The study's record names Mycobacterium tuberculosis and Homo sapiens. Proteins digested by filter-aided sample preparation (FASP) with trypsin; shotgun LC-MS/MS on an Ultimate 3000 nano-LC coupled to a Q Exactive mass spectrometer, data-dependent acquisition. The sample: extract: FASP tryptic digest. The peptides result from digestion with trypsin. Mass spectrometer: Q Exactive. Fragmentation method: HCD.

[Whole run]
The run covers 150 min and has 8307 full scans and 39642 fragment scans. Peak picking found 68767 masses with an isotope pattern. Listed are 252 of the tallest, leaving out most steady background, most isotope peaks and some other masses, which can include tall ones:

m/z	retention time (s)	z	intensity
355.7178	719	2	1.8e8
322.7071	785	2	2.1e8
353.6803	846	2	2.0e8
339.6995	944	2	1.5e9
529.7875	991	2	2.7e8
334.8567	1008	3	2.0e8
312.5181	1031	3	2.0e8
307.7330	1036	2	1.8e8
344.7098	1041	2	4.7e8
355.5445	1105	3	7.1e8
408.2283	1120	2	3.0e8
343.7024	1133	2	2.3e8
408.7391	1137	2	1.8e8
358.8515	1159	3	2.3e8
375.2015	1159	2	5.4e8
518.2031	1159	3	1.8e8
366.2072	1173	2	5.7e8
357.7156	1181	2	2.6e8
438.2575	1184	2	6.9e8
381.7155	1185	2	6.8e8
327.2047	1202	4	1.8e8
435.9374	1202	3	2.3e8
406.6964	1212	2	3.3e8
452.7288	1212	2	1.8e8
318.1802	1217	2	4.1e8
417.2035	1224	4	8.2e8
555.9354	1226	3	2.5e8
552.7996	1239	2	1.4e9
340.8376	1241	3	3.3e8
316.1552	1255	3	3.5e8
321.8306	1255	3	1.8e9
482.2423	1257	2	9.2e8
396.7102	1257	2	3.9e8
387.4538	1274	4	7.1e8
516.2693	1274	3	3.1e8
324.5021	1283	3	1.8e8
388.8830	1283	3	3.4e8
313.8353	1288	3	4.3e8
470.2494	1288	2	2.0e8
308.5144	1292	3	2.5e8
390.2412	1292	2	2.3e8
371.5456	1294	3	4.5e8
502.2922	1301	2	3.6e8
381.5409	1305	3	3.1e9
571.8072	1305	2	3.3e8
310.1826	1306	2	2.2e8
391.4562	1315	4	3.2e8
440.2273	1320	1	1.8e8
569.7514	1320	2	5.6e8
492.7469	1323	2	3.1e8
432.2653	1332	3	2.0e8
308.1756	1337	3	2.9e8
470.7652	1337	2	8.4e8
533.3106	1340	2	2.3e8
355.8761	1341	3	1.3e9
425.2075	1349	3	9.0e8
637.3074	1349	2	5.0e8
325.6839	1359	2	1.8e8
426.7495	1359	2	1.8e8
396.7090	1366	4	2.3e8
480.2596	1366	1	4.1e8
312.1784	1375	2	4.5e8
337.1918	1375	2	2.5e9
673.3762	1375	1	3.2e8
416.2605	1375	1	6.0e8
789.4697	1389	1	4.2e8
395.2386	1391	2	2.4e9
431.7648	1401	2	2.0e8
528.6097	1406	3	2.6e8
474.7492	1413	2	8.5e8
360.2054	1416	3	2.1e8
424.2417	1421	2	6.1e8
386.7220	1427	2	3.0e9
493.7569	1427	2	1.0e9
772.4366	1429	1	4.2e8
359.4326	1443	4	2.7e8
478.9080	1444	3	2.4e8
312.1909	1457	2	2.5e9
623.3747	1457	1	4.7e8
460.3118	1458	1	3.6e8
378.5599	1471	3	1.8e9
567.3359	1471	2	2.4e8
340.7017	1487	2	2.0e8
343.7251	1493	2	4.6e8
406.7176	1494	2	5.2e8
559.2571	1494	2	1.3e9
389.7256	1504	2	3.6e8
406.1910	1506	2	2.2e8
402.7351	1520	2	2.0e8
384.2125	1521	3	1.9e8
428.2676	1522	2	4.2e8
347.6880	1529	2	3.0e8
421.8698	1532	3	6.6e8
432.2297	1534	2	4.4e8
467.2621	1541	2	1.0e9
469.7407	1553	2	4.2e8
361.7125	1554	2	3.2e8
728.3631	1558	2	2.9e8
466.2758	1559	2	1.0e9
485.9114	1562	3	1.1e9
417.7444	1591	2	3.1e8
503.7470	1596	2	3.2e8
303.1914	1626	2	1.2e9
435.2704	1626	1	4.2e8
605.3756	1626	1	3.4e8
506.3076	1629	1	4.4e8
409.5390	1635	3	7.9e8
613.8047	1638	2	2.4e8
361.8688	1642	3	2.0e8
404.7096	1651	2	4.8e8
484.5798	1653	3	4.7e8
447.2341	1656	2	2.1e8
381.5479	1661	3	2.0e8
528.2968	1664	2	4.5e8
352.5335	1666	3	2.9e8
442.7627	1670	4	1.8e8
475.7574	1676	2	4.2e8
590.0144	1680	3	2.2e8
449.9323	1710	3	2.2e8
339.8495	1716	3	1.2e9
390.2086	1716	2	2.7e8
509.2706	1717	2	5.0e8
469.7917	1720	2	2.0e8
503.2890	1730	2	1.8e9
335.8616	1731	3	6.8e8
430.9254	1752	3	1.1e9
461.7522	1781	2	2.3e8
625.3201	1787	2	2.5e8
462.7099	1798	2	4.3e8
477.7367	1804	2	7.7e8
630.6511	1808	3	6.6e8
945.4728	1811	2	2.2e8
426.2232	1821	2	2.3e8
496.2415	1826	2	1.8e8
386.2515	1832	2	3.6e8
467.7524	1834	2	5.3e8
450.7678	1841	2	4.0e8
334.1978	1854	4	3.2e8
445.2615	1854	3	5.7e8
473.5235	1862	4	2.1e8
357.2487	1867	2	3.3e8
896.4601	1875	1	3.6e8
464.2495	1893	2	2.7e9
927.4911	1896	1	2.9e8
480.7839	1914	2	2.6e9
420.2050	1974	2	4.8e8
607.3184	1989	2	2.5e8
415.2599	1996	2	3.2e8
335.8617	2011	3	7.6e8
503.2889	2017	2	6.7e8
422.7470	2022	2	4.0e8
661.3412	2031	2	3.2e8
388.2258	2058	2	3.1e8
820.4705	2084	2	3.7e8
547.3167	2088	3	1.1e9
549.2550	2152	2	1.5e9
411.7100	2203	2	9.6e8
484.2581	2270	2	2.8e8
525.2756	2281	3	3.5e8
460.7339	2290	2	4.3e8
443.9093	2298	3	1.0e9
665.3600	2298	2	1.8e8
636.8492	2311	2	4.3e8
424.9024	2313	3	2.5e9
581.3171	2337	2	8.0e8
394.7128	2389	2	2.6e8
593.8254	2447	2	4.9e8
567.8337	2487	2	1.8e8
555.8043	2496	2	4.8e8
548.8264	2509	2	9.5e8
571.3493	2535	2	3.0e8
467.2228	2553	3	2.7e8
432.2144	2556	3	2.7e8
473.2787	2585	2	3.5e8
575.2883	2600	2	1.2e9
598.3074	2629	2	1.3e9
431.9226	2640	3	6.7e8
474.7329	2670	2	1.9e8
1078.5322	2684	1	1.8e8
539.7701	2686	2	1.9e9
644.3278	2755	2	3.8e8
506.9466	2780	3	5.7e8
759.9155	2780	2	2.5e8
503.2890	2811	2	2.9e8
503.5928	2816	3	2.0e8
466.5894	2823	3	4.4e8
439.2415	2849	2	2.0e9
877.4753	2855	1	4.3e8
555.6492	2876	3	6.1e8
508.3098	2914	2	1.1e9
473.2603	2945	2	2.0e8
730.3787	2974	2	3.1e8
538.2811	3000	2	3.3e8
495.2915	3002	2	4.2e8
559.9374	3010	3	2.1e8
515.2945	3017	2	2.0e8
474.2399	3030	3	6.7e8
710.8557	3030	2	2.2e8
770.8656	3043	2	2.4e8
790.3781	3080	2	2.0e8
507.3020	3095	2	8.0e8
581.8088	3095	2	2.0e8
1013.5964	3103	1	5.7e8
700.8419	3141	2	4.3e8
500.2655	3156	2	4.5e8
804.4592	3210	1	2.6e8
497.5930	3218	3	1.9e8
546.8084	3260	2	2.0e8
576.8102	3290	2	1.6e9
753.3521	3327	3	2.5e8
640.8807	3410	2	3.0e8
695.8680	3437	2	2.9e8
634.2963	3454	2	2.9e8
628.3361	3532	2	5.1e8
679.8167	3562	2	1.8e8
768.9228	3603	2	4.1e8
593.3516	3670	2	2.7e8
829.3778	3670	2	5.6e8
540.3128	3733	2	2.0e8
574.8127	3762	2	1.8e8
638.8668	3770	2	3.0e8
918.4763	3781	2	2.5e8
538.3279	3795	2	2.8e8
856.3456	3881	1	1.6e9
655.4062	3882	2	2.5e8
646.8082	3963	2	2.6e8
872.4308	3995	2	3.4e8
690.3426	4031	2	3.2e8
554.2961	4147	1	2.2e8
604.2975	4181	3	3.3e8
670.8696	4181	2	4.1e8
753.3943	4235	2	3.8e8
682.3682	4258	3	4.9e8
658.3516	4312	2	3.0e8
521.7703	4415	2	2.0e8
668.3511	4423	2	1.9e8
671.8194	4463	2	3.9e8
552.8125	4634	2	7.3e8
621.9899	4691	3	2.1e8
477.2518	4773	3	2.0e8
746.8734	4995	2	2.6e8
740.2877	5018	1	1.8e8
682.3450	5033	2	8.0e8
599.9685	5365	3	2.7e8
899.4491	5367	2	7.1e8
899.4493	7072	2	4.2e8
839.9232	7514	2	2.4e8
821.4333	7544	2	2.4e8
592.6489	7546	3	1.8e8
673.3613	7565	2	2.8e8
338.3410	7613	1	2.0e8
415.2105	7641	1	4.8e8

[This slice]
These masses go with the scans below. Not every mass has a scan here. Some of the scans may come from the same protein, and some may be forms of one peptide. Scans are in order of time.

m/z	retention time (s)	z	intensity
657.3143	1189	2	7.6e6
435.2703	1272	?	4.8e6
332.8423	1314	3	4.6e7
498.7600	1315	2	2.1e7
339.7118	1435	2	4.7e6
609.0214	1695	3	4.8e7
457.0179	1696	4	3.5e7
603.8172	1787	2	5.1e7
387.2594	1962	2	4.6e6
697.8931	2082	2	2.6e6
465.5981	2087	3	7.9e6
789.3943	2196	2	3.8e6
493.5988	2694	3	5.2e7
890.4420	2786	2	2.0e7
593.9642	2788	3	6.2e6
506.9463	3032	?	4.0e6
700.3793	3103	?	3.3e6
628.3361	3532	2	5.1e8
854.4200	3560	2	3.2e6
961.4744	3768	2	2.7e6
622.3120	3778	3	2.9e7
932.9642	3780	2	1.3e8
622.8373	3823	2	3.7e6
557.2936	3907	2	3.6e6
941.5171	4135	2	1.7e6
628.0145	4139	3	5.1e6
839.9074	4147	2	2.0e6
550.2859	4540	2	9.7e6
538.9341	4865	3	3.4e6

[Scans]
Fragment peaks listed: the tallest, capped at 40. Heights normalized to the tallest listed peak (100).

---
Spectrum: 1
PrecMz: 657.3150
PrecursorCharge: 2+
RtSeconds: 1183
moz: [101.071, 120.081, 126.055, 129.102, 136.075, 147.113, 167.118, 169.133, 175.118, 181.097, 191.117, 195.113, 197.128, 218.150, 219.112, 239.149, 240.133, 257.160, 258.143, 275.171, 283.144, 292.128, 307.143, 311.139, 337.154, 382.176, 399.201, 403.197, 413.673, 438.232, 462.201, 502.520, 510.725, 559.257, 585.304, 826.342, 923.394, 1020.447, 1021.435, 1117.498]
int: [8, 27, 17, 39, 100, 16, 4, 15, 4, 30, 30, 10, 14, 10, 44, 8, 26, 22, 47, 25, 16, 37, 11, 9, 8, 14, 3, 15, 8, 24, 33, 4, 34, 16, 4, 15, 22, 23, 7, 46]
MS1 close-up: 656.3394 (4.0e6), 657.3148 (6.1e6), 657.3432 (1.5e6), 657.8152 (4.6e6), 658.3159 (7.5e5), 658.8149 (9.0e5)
Assignment: VPPPPPC[Carbamidomethyl]C[Carbamidomethyl]HPR (near certain, 99%)
Ion assignments: [(1117.498, "y9"), (510.725, "y8++"), (462.201, "y7++"), (1020.447, "y8"), (923.394, "y7"), (559.257, "y9++"), (169.133, "a2"), (826.342, "y6"), (197.128, "b2"), (413.673, "y6++"), (175.118, "y1")]

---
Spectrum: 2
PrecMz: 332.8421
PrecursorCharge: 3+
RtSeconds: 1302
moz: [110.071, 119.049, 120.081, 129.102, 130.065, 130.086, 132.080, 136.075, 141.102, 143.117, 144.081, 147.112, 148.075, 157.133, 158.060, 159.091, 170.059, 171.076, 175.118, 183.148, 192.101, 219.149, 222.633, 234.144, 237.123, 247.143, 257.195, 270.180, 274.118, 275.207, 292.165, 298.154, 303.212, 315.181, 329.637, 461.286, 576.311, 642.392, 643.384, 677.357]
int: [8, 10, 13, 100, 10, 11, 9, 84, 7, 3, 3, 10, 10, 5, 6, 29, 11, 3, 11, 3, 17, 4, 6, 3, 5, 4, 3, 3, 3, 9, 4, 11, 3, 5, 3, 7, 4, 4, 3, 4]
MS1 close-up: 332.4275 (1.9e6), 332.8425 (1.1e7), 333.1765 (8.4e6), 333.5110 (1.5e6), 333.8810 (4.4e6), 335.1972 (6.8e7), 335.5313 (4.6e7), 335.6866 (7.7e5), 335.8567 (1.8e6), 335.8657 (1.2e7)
Assignment: FATTSGEKR (very likely, 90%)
Ion assignments: [(120.081, "Imm-F"), (175.118, "y1"), (292.165, "a3"), (677.357, "y6"), (576.311, "y5"), (303.212, "y2")]

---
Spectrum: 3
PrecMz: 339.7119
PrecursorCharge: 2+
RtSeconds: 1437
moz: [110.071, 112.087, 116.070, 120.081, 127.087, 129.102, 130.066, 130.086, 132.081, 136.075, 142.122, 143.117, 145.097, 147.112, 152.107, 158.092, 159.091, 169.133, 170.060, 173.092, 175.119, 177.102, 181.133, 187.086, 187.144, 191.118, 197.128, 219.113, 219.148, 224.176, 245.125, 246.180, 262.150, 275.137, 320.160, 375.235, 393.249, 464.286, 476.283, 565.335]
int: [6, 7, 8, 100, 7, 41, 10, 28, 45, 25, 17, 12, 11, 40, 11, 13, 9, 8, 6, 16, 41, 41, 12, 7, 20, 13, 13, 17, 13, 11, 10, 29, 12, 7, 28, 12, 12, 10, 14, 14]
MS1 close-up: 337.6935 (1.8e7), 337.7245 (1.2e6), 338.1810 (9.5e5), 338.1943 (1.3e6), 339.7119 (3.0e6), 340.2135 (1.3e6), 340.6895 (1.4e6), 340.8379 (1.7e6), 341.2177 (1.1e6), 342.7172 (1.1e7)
Assignment: none found

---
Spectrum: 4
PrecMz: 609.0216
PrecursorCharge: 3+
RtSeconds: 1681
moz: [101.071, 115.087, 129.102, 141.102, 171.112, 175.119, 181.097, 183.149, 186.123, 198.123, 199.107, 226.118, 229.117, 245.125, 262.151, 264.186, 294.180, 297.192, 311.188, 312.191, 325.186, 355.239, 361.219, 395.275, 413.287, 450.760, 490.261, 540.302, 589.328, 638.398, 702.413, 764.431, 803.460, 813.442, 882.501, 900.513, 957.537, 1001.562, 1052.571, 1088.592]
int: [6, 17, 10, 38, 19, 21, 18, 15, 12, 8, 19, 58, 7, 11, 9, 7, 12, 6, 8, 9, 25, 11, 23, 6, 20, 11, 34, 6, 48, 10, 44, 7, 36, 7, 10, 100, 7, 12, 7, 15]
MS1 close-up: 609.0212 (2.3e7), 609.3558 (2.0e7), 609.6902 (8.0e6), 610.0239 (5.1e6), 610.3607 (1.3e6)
Assignment: [Carbamyl]-VIVATPKVKEQDLVSR (long shot, 35%)
Ion assignments: [(589.328, "y5"), (361.219, "y3"), (175.119, "y1"), (115.087, "a1"), (245.125, "y2-NH3"), (262.151, "y2"), (101.071, "Imm-Q")]

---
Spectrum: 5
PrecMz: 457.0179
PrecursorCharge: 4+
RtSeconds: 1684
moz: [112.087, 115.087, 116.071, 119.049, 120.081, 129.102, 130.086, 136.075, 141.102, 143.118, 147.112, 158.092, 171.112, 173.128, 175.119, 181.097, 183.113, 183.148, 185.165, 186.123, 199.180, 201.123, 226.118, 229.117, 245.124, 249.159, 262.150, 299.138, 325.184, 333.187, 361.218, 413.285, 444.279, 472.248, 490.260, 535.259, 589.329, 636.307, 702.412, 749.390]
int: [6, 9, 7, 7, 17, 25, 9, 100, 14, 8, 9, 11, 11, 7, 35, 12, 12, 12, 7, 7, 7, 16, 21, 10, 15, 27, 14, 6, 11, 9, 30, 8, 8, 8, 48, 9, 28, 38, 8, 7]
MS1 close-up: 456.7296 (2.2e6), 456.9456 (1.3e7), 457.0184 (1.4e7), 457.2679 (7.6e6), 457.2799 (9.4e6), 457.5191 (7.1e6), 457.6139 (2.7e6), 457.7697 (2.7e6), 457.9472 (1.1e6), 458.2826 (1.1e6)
Assignment: [Carbamyl]-VIVATPKVKEQDLVSR (toss-up, 40%)
Ion assignments: [(175.119, "y1"), (361.218, "y3"), (589.329, "y5"), (245.124, "y2-NH3"), (262.150, "y2"), (158.092, "y1-NH3"), (115.087, "a1"), (112.087, "Imm-R-NH3")]

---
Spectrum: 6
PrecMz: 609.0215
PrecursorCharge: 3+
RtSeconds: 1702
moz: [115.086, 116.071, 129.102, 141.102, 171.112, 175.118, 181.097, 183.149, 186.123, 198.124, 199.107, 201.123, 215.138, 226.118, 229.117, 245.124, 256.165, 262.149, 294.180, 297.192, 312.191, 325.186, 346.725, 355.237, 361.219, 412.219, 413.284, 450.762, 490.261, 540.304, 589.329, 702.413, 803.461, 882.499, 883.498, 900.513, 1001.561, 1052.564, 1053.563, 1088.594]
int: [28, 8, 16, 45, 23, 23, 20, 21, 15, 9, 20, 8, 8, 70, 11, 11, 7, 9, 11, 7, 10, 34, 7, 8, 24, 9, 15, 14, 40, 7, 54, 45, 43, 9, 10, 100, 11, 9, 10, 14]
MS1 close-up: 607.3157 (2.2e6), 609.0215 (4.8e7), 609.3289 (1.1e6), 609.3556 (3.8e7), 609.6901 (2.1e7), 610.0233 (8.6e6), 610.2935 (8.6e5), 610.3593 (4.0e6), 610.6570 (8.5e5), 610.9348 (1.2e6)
Assignment: [Carbamyl]-VIVATPKVKEQDLVSR (toss-up, 40%)
Ion assignments: [(589.329, "y5"), (115.086, "a1"), (361.219, "y3"), (175.118, "y1"), (245.124, "y2-NH3"), (262.149, "y2"), (355.237, "b3"), (256.165, "b2")]

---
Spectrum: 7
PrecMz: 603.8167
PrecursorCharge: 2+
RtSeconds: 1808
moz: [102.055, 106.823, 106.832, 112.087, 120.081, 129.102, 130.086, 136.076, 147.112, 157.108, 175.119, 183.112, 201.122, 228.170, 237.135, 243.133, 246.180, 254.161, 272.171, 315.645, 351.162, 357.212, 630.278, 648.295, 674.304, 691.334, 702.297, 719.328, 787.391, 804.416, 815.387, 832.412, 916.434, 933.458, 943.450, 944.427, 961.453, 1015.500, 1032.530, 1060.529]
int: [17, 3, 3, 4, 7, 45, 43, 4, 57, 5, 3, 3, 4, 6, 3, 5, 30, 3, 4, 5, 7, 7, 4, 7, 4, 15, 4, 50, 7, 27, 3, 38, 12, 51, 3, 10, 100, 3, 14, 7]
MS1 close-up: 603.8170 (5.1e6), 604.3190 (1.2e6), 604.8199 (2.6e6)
Assignment: [Carbamyl]-AMRKQSSEVK (long shot, 30%); AMRK[Carbamyl]QSSEVK (long shot, 10%)
Same sequence; the site is what is uncertain.
Ion assignments (best match): [(961.453, "b8"), (147.112, "y1"), (933.458, "a8"), (129.102, "y1-H2O"), (130.086, "y1-NH3"), (832.412, "b7"), (246.180, "y2"), (804.416, "a7"), (102.055, "Imm-E"), (1032.530, "a9"), (944.427, "b8-NH3"), (357.212, "y3-H2O"), (1060.529, "b9"), (228.170, "y2-H2O"), (112.087, "Imm-R-NH3"), (943.450, "b8-H2O"), (815.387, "b7-NH3")]

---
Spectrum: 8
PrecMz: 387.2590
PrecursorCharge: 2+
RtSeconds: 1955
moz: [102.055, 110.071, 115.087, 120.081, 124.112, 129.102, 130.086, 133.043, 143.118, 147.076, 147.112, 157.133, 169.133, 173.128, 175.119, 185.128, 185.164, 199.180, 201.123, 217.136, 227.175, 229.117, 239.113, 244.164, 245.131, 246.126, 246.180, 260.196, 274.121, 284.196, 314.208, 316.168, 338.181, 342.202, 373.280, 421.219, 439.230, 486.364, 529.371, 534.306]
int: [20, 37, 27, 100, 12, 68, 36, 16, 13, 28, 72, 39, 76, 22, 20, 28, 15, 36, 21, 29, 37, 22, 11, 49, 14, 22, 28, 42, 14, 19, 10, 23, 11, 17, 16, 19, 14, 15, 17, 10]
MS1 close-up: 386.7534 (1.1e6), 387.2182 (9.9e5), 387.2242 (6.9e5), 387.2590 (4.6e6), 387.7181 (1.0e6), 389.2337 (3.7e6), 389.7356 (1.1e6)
Assignment: SLSLLLK (toss-up, 60%); SSILIIK (long shot, 20%)
More than one peptide fits the precursor and some of the fragments.
Ion assignments (best match): [(147.112, "y1"), (129.102, "y1-H2O"), (260.196, "y2"), (130.086, "y1-NH3"), (173.128, "a2"), (201.123, "b2"), (373.280, "y3"), (486.364, "y4")]

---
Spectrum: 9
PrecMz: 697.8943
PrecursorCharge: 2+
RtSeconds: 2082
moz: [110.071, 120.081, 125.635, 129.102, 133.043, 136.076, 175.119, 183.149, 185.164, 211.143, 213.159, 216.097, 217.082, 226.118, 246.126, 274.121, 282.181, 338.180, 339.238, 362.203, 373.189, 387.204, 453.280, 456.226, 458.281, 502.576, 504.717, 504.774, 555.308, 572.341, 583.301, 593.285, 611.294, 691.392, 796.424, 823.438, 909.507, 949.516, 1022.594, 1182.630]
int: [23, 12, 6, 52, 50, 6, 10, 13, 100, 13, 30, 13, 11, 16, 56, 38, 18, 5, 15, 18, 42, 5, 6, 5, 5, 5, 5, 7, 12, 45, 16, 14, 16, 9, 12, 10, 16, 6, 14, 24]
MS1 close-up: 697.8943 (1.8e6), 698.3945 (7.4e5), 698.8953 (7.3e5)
Assignment: VIC[Carbamidomethyl]ILSHPIKNT (near certain, 99%)
Ion assignments: [(185.164, "a2"), (246.126, "IC[Carbamidomethyl]-CO internal"), (133.043, "Imm-C(cam)"), (572.341, "y5"), (373.189, "b3"), (274.121, "IC[Carbamidomethyl] internal"), (213.159, "b2"), (1182.630, "y10"), (110.071, "Imm-H"), (362.203, "y3"), (583.301, "y10-NH3++"), (909.507, "y8"), (339.238, "PIK internal"), (1022.594, "y9"), (216.097, "y2-H2O"), (211.143, "PI internal"), (183.149, "PI-CO internal"), (796.424, "y7"), (555.308, "y5-NH3"), (217.082, "y2-NH3"), (823.438, "b7"), (691.392, "y6-H2O"), (453.280, "PIKN internal"), (338.180, "LSH internal"), (387.204, "IC[Carbamidomethyl]I internal")]

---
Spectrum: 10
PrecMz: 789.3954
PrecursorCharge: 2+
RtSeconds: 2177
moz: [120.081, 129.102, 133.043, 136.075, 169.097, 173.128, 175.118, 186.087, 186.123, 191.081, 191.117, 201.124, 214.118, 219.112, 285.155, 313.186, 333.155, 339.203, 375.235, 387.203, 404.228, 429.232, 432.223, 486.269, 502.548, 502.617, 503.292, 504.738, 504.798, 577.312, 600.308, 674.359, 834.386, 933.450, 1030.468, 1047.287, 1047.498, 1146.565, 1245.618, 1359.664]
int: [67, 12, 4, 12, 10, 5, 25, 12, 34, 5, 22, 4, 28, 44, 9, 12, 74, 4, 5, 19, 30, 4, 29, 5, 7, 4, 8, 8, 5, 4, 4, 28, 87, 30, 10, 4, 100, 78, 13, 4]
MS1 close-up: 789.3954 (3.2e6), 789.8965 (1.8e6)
Assignment: FANVVNVC[Carbamidomethyl]GNQSIR (near certain, 99%)
Ion assignments: [(1047.498, "y9"), (834.386, "y7"), (1146.565, "y10"), (333.155, "b3"), (120.081, "Imm-F"), (219.112, "b2"), (186.123, "NV-CO internal"), (933.450, "y8"), (404.228, "a4"), (432.223, "b4"), (674.359, "y6"), (214.118, "NV internal"), (175.118, "y1"), (191.117, "a2"), (186.087, "AN internal"), (313.186, "NVV internal"), (1030.468, "y9-NH3"), (285.155, "ANV internal"), (503.292, "y4"), (375.235, "y3"), (486.269, "y4-NH3"), (173.128, "SI-CO internal"), (600.308, "y5-NH3"), (133.043, "Imm-C(cam)"), (201.124, "SI internal"), (1359.664, "y12")]

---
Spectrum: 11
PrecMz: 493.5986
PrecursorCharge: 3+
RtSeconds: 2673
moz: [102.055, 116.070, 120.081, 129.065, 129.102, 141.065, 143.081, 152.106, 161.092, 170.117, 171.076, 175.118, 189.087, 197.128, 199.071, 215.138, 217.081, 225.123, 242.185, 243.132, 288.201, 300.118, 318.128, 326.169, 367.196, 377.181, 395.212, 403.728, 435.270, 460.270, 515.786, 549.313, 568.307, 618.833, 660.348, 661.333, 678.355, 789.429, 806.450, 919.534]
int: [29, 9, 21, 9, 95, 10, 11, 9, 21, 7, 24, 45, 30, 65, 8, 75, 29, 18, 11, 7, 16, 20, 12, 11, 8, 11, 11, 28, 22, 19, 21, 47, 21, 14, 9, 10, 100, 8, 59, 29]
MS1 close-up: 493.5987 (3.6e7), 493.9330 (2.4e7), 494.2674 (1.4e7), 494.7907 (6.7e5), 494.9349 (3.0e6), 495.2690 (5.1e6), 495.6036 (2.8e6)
Assignment: ELTSELKENFIR (near certain, 99%)
Ion assignments: [(678.355, "y5"), (215.138, "a2"), (806.450, "y6"), (549.313, "y4"), (175.118, "y1"), (189.087, "TS internal"), (919.534, "y7"), (102.055, "a1"), (217.081, "SE internal"), (403.728, "y6++"), (171.076, "TS-H2O internal"), (435.270, "y3"), (568.307, "y9++"), (161.092, "TS-CO internal"), (120.081, "Imm-F"), (515.786, "y8-H2O++"), (300.118, "TSE-H2O internal"), (460.270, "y7++"), (225.123, "b2-H2O"), (288.201, "y2"), (618.833, "y10++"), (318.128, "TSE internal"), (326.169, "b3-H2O"), (242.185, "LK internal"), (395.212, "y6-NH3++"), (661.333, "y5-NH3"), (660.348, "y5-H2O"), (789.429, "y6-NH3"), (199.071, "SE-H2O internal"), (243.132, "b2")]

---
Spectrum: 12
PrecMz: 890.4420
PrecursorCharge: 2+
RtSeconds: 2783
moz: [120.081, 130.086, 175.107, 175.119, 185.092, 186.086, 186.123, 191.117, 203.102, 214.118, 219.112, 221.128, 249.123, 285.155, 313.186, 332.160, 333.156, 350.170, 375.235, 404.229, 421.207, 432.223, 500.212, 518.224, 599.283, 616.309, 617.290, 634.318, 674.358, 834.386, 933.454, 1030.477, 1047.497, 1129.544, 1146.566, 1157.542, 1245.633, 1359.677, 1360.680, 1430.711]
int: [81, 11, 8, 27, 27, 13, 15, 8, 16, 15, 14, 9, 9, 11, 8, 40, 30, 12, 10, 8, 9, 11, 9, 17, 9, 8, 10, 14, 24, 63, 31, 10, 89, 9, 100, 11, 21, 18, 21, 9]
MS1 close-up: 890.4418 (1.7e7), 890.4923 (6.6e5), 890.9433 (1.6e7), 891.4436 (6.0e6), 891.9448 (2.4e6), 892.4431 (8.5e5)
Relative to scan 10, this peptide measures about 202.09 Da heavier. Recurring here: that scan's y1, y3, y6, y7, y8, y9, y10 and y12. Shifted by that mass: that scan's b2 to 421.207 (b4 here), b4 to 634.318 (b6 here).
Assignment: TTFANVVNVC[Carbamidomethyl]GNQSIR (near certain, 99%)
Ion assignments: [(1146.566, "y10"), (1047.497, "y9"), (120.081, "Imm-F"), (834.386, "y7"), (332.160, "b3-H2O"), (933.454, "y8"), (333.156, "FAN internal"), (185.092, "b2-H2O"), (175.119, "y1"), (674.358, "y6"), (1245.633, "y11"), (1360.680, "y12 isotope"), (1359.677, "y12"), (518.224, "b5-NH3"), (203.102, "b2"), (214.118, "NV internal"), (186.123, "NV-CO internal"), (219.112, "FA internal"), (634.318, "b6"), (186.086, "AN internal"), (350.170, "b3"), (285.155, "ANV internal"), (432.223, "FANV internal"), (617.290, "b6-NH3"), (1030.477, "y9-NH3"), (375.235, "y3"), (221.128, "TF-CO internal"), (1430.711, "y13"), (421.207, "b4"), (1129.544, "y10-NH3"), (249.123, "TF internal"), (191.117, "FA-CO internal"), (175.107, "a2"), (616.309, "b6-H2O"), (313.186, "NVV internal")]

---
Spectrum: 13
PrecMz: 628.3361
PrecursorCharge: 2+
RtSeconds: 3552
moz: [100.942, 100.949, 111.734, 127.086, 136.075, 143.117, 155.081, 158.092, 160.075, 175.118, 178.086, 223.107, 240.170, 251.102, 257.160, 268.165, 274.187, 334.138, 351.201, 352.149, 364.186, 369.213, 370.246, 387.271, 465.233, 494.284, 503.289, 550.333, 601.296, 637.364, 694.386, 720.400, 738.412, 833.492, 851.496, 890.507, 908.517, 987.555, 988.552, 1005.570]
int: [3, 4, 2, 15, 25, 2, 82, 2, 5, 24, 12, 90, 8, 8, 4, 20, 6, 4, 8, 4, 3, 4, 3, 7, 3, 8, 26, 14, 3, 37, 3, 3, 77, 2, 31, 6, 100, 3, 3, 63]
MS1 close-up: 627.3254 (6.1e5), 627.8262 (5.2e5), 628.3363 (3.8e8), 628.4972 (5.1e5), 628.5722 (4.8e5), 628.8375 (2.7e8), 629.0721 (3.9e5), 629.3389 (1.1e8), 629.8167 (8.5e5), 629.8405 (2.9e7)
Assignment: SYPGLTSYLVR (near certain, 99%)
Ion assignments: [(908.517, "y8"), (223.107, "a2"), (155.081, "PG internal"), (738.412, "y6"), (1005.570, "y9"), (637.364, "y5"), (851.496, "y7"), (503.289, "y9++"), (136.075, "Imm-Y"), (175.118, "y1"), (268.165, "PGL internal"), (127.086, "PG-CO internal"), (550.333, "y4"), (251.102, "b2"), (494.284, "y9-H2O++"), (387.271, "y3"), (890.507, "y8-H2O"), (274.187, "y2"), (257.160, "y2-NH3"), (369.213, "PGLT internal"), (352.149, "TSY internal"), (334.138, "TSY-H2O internal"), (370.246, "y3-NH3"), (720.400, "y6-H2O"), (465.233, "LTSY internal"), (988.552, "y9-NH3"), (364.186, "SYL internal"), (987.555, "y9-H2O"), (601.296, "b6-H2O"), (833.492, "y7-H2O"), (158.092, "y1-NH3")]

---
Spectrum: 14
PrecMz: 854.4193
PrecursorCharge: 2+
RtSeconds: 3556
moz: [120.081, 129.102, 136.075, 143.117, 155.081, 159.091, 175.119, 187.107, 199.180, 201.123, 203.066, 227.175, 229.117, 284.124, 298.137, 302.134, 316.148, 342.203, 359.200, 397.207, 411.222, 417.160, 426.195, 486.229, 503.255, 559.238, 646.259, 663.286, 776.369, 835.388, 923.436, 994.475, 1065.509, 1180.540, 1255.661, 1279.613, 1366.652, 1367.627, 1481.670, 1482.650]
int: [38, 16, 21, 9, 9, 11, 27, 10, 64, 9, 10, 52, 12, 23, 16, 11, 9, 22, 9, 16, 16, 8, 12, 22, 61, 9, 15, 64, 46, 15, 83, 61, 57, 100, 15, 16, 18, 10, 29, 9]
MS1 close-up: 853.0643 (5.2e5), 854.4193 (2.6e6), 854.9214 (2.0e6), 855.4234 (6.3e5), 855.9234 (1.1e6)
Assignment: ILDSVDAAFIC[Carbamidomethyl]PGSSR (near certain, 99%)
Ion assignments: [(1180.540, "y11"), (923.436, "y8"), (663.286, "y6"), (199.180, "a2"), (994.475, "y9"), (503.255, "y5"), (1065.509, "y10"), (227.175, "b2"), (776.369, "y7"), (120.081, "Imm-F"), (1481.670, "y14"), (175.119, "y1"), (284.124, "DSV-H2O internal"), (342.203, "b3"), (486.229, "y5-NH3"), (411.222, "b4-H2O"), (298.137, "LDS-H2O internal"), (1279.613, "y12"), (646.259, "y6-NH3"), (229.117, "LD internal"), (302.134, "DSV internal"), (187.107, "SV internal"), (203.066, "DS internal"), (155.081, "PG internal"), (316.148, "LDS internal"), (201.123, "LD-CO internal"), (417.160, "DSVD internal")]

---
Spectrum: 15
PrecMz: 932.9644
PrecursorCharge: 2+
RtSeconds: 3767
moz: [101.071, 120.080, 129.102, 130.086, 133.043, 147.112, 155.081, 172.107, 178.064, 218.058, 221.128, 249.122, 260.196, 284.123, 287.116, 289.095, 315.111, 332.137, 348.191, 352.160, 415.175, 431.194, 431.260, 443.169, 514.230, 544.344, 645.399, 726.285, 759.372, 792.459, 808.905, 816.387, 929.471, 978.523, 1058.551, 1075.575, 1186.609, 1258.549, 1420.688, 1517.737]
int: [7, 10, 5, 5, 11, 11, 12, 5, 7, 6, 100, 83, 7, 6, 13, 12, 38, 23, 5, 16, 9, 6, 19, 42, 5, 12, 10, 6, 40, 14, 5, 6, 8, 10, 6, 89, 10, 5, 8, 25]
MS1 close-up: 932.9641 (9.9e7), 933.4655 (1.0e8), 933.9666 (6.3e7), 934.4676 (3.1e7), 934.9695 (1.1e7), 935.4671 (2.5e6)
Assignment: TFVPGC[Carbamidomethyl]QPGEFTLGNIK (near certain, 99%)
Ion assignments: [(221.128, "a2"), (1075.575, "y10"), (249.122, "b2"), (443.169, "PGC[Carbamidomethyl]Q internal"), (759.372, "y14++"), (315.111, "PGC[Carbamidomethyl] internal"), (1517.737, "y14"), (431.260, "y4"), (792.459, "y7"), (289.095, "C[Carbamidomethyl]Q internal"), (155.081, "PG internal"), (544.344, "y5"), (133.043, "Imm-C(cam)"), (147.112, "y1"), (1186.609, "y11-NH3"), (120.080, "Imm-F"), (978.523, "y9"), (1420.688, "y13"), (260.196, "y2"), (101.071, "Imm-Q"), (1058.551, "y10-NH3"), (284.123, "PGE internal"), (431.194, "PGEF internal"), (218.058, "GC[Carbamidomethyl] internal"), (130.086, "y1-NH3"), (129.102, "y1-H2O"), (348.191, "b3"), (808.905, "y15++")]

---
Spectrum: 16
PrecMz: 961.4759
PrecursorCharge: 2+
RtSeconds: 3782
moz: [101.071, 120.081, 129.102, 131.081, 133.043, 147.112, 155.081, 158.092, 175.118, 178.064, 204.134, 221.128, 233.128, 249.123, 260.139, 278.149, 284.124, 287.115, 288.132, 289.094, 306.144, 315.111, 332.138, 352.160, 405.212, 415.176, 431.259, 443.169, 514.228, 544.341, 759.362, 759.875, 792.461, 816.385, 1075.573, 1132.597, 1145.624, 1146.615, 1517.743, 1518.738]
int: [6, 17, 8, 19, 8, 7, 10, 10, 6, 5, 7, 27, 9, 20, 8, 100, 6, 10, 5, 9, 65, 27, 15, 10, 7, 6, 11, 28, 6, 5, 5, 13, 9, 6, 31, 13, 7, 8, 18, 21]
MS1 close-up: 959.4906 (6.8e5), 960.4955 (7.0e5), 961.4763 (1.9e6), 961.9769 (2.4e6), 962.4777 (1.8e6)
Assignment: [Carbamidomethyl]-TFVPGC[Carbamidomethyl]QPGEFTLGNIK (long shot, 35%)
Ion assignments: [(278.149, "a2"), (306.144, "b2"), (1075.573, "y10"), (443.169, "PGC[Carbamidomethyl]Q internal"), (315.111, "PGC[Carbamidomethyl] internal"), (221.128, "FT-CO internal"), (1518.738, "y14 isotope"), (249.123, "FT internal"), (131.081, "a1"), (1517.743, "y14"), (120.081, "Imm-F"), (431.259, "y4"), (155.081, "PG internal"), (792.461, "y7"), (289.094, "C[Carbamidomethyl]Q internal"), (129.102, "y1-H2O"), (133.043, "Imm-C(cam)"), (405.212, "b3"), (147.112, "y1"), (101.071, "Imm-Q"), (284.124, "PGE internal"), (288.132, "b2-H2O"), (544.341, "y5"), (759.362, "y14++")]

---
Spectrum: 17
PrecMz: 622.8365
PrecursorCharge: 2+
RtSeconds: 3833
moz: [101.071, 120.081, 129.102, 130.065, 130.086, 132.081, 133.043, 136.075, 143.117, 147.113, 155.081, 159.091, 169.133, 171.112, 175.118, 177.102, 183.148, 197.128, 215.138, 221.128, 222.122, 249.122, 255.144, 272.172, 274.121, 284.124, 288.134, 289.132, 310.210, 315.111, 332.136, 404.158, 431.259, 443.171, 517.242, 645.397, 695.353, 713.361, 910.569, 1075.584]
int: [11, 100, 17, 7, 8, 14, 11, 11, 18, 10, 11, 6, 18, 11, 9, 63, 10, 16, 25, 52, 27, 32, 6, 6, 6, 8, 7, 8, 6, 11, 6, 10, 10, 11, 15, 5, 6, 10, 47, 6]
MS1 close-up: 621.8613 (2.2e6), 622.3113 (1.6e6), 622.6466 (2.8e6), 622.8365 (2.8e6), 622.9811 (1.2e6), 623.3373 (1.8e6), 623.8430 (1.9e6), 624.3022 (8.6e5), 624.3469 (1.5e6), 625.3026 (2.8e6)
Assignment: no confident match

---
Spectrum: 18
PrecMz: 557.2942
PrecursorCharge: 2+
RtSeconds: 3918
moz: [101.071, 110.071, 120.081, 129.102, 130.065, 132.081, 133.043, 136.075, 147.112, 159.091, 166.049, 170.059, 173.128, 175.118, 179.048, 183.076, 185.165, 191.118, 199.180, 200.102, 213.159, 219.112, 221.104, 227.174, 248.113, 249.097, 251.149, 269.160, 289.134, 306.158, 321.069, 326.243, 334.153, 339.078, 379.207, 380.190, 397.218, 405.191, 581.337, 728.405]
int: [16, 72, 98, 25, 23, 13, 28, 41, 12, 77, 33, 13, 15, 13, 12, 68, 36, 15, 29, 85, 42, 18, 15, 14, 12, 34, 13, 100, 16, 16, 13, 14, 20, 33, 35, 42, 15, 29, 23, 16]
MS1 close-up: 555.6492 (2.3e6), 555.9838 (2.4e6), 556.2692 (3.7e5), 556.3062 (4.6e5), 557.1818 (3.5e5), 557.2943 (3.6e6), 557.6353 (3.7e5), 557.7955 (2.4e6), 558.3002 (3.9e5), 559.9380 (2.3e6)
Assignment: AQWFAIQHI (near certain, 99%)
Ion assignments: [(269.160, "y2"), (120.081, "Imm-F"), (200.102, "b2"), (159.091, "Imm-W"), (110.071, "Imm-H"), (183.076, "b2-NH3"), (380.190, "y3-NH3"), (379.207, "y3-H2O"), (405.191, "WFA internal"), (581.337, "y5"), (334.153, "WF internal"), (219.112, "FA internal"), (728.405, "y6"), (306.158, "WF-CO internal"), (101.071, "Imm-Q"), (191.118, "FA-CO internal"), (397.218, "y3"), (251.149, "y2-H2O")]

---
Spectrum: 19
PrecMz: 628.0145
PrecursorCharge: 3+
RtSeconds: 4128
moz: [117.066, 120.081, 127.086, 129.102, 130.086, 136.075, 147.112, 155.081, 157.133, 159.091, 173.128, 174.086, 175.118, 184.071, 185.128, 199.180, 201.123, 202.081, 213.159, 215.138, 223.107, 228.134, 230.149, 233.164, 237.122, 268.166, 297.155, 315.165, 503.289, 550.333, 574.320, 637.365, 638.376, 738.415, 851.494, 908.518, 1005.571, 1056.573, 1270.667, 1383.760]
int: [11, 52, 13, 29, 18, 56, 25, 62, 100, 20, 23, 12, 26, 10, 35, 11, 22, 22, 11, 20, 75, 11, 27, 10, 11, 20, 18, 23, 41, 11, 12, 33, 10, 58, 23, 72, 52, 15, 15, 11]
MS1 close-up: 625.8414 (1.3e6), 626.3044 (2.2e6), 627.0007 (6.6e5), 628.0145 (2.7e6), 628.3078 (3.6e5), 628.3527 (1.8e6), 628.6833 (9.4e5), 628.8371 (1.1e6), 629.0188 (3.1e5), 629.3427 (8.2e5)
Against scan 13, the neutral mass is about 626.36 Da heavier. Recurring here: scan 13's y1, y4, y5, y6, y7, y8, y9 and y9++.
Assignment: TLGNIKSYPGLTSYLVR (very likely, 90%)
Ion assignments: [(908.518, "y8"), (738.415, "y6"), (136.075, "Imm-Y"), (1005.571, "y9"), (503.289, "y9++"), (637.365, "y5"), (175.118, "y1"), (851.494, "y7"), (215.138, "b2"), (268.166, "PGL internal"), (1383.760, "y12"), (550.333, "y4")]

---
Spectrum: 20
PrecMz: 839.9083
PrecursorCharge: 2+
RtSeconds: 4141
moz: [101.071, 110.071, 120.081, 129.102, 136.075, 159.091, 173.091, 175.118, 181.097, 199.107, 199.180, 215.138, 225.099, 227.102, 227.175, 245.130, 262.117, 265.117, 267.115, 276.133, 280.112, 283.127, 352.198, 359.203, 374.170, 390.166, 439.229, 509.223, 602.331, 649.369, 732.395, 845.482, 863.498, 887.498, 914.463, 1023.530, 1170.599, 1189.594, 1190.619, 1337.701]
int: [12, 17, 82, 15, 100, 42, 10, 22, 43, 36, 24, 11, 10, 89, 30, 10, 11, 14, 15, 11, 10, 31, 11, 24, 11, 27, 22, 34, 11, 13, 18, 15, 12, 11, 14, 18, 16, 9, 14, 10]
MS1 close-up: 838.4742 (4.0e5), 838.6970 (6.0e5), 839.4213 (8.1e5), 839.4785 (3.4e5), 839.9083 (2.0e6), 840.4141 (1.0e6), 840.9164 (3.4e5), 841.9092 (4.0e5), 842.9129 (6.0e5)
Assignment: ITHSPLTIC[Carbamidomethyl]FPEYT (near certain, 99%)
Ion assignments: [(136.075, "Imm-Y"), (227.102, "PE internal"), (120.081, "Imm-F"), (199.107, "PE-CO internal"), (509.223, "y4"), (283.127, "y2"), (390.166, "PEY internal"), (439.229, "b4"), (1023.530, "b9"), (732.395, "b7-H2O"), (110.071, "Imm-H"), (1170.599, "b10"), (845.482, "b8-H2O"), (265.117, "y2-H2O"), (649.369, "b6"), (863.498, "b8"), (374.170, "FPE internal"), (215.138, "b2"), (352.198, "b3"), (245.130, "FP internal"), (225.099, "HS internal")]

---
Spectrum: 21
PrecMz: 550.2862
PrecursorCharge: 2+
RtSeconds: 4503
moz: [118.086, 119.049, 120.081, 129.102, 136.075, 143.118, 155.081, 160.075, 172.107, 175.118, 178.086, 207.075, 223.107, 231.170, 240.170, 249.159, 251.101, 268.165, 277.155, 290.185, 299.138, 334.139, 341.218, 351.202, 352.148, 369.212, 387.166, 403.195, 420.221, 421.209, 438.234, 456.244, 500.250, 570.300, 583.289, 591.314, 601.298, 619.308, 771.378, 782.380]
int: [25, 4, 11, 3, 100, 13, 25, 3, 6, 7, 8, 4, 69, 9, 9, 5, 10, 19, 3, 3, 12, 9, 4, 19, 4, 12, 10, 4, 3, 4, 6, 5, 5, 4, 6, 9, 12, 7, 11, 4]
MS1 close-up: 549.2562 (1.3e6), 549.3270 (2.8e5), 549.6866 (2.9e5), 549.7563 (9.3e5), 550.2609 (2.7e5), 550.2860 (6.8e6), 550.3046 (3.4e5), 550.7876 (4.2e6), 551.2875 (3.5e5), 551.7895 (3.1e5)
Relative to scan 13, the neutral mass is about 156.10 Da lighter. Shared peaks include scan 13's b2. Moved by the same mass: that scan's y2 to 118.086 (y1 here), y3 to 231.170 (y2 here).
Assignment: SYPGLTSYLV (likely, 70%)
Ion assignments: [(136.075, "Imm-Y"), (223.107, "a2"), (118.086, "y1"), (155.081, "PG internal"), (268.165, "PGL internal"), (601.298, "b6-H2O"), (369.212, "PGLT internal"), (251.101, "b2"), (387.166, "b4-H2O"), (231.170, "y2"), (334.139, "TSY-H2O internal"), (591.314, "a6"), (619.308, "b6"), (249.159, "YL-CO internal"), (500.250, "b5-H2O"), (456.244, "PGLTS internal"), (352.148, "TSY internal"), (277.155, "YL internal")]

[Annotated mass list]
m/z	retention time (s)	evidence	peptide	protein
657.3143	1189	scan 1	VPPPPPC[Carbamidomethyl]C[Carbamidomethyl]HPR	Immunoglobulin alpha-2 heavy chain (P0DOX2) (or a close relative)
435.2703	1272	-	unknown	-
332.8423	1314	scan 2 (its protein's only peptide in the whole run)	FATTSGEKR	Molecular chaperone HtpG (A0ABD4Q6T0) (rests on one peptide)
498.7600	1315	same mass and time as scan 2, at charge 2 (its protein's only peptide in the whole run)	FATTSGEKR	Molecular chaperone HtpG (A0ABD4Q6T0) (rests on one peptide)
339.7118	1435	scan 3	unknown	-
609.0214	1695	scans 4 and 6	[Carbamyl]-VIVATPKVKEQDLVSR (only a guess)	TTN, if the peptide is right
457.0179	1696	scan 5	[Carbamyl]-VIVATPKVKEQDLVSR (only a guess)	TTN, if the peptide is right
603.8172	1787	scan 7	[Carbamyl]-AMRKQSSEVK (only a guess)	UTRN, if the peptide is right
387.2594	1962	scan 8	SLSLLLK (uncertain)	-
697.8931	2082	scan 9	VIC[Carbamidomethyl]ILSHPIKNT	GDI2
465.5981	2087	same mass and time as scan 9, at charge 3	VIC[Carbamidomethyl]ILSHPIKNT	GDI2
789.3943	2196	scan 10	FANVVNVC[Carbamidomethyl]GNQSIR	RNASE3
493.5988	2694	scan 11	ELTSELKENFIR	LCN2
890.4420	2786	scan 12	TTFANVVNVC[Carbamidomethyl]GNQSIR	RNASE3
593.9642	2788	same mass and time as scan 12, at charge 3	TTFANVVNVC[Carbamidomethyl]GNQSIR	RNASE3
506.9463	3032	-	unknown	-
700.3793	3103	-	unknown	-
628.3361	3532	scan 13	SYPGLTSYLVR	LCN2
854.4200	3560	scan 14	ILDSVDAAFIC[Carbamidomethyl]PGSSR	HPX
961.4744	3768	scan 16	[Carbamidomethyl]-TFVPGC[Carbamidomethyl]QPGEFTLGNIK (only a guess)	LCN2, if the peptide is right
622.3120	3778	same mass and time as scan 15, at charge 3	TFVPGC[Carbamidomethyl]QPGEFTLGNIK	LCN2
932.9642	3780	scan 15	TFVPGC[Carbamidomethyl]QPGEFTLGNIK	LCN2
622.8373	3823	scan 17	unknown	-
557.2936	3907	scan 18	AQWFAIQHI	RNASE3
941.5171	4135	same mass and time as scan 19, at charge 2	TLGNIKSYPGLTSYLVR	LCN2
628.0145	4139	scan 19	TLGNIKSYPGLTSYLVR	LCN2
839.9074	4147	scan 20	ITHSPLTIC[Carbamidomethyl]FPEYT	GNAI2
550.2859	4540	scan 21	SYPGLTSYLV (uncertain)	LCN2, if the peptide is right
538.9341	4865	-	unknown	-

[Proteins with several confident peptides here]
- Scans 10, 12 and 18: 3 peptides of Eosinophil cationic protein (RNASE3, P12724). These scans cover residues 35-43 and 73-88 of its 160 residues.
- Scans 11, 13, 15 and 19: 4 peptides of Neutrophil gelatinase-associated lipocalin (LCN2, P80188). These scans cover residues 102-129 and 163-174 of its 198 residues. Scans 16 and 21 may belong here too.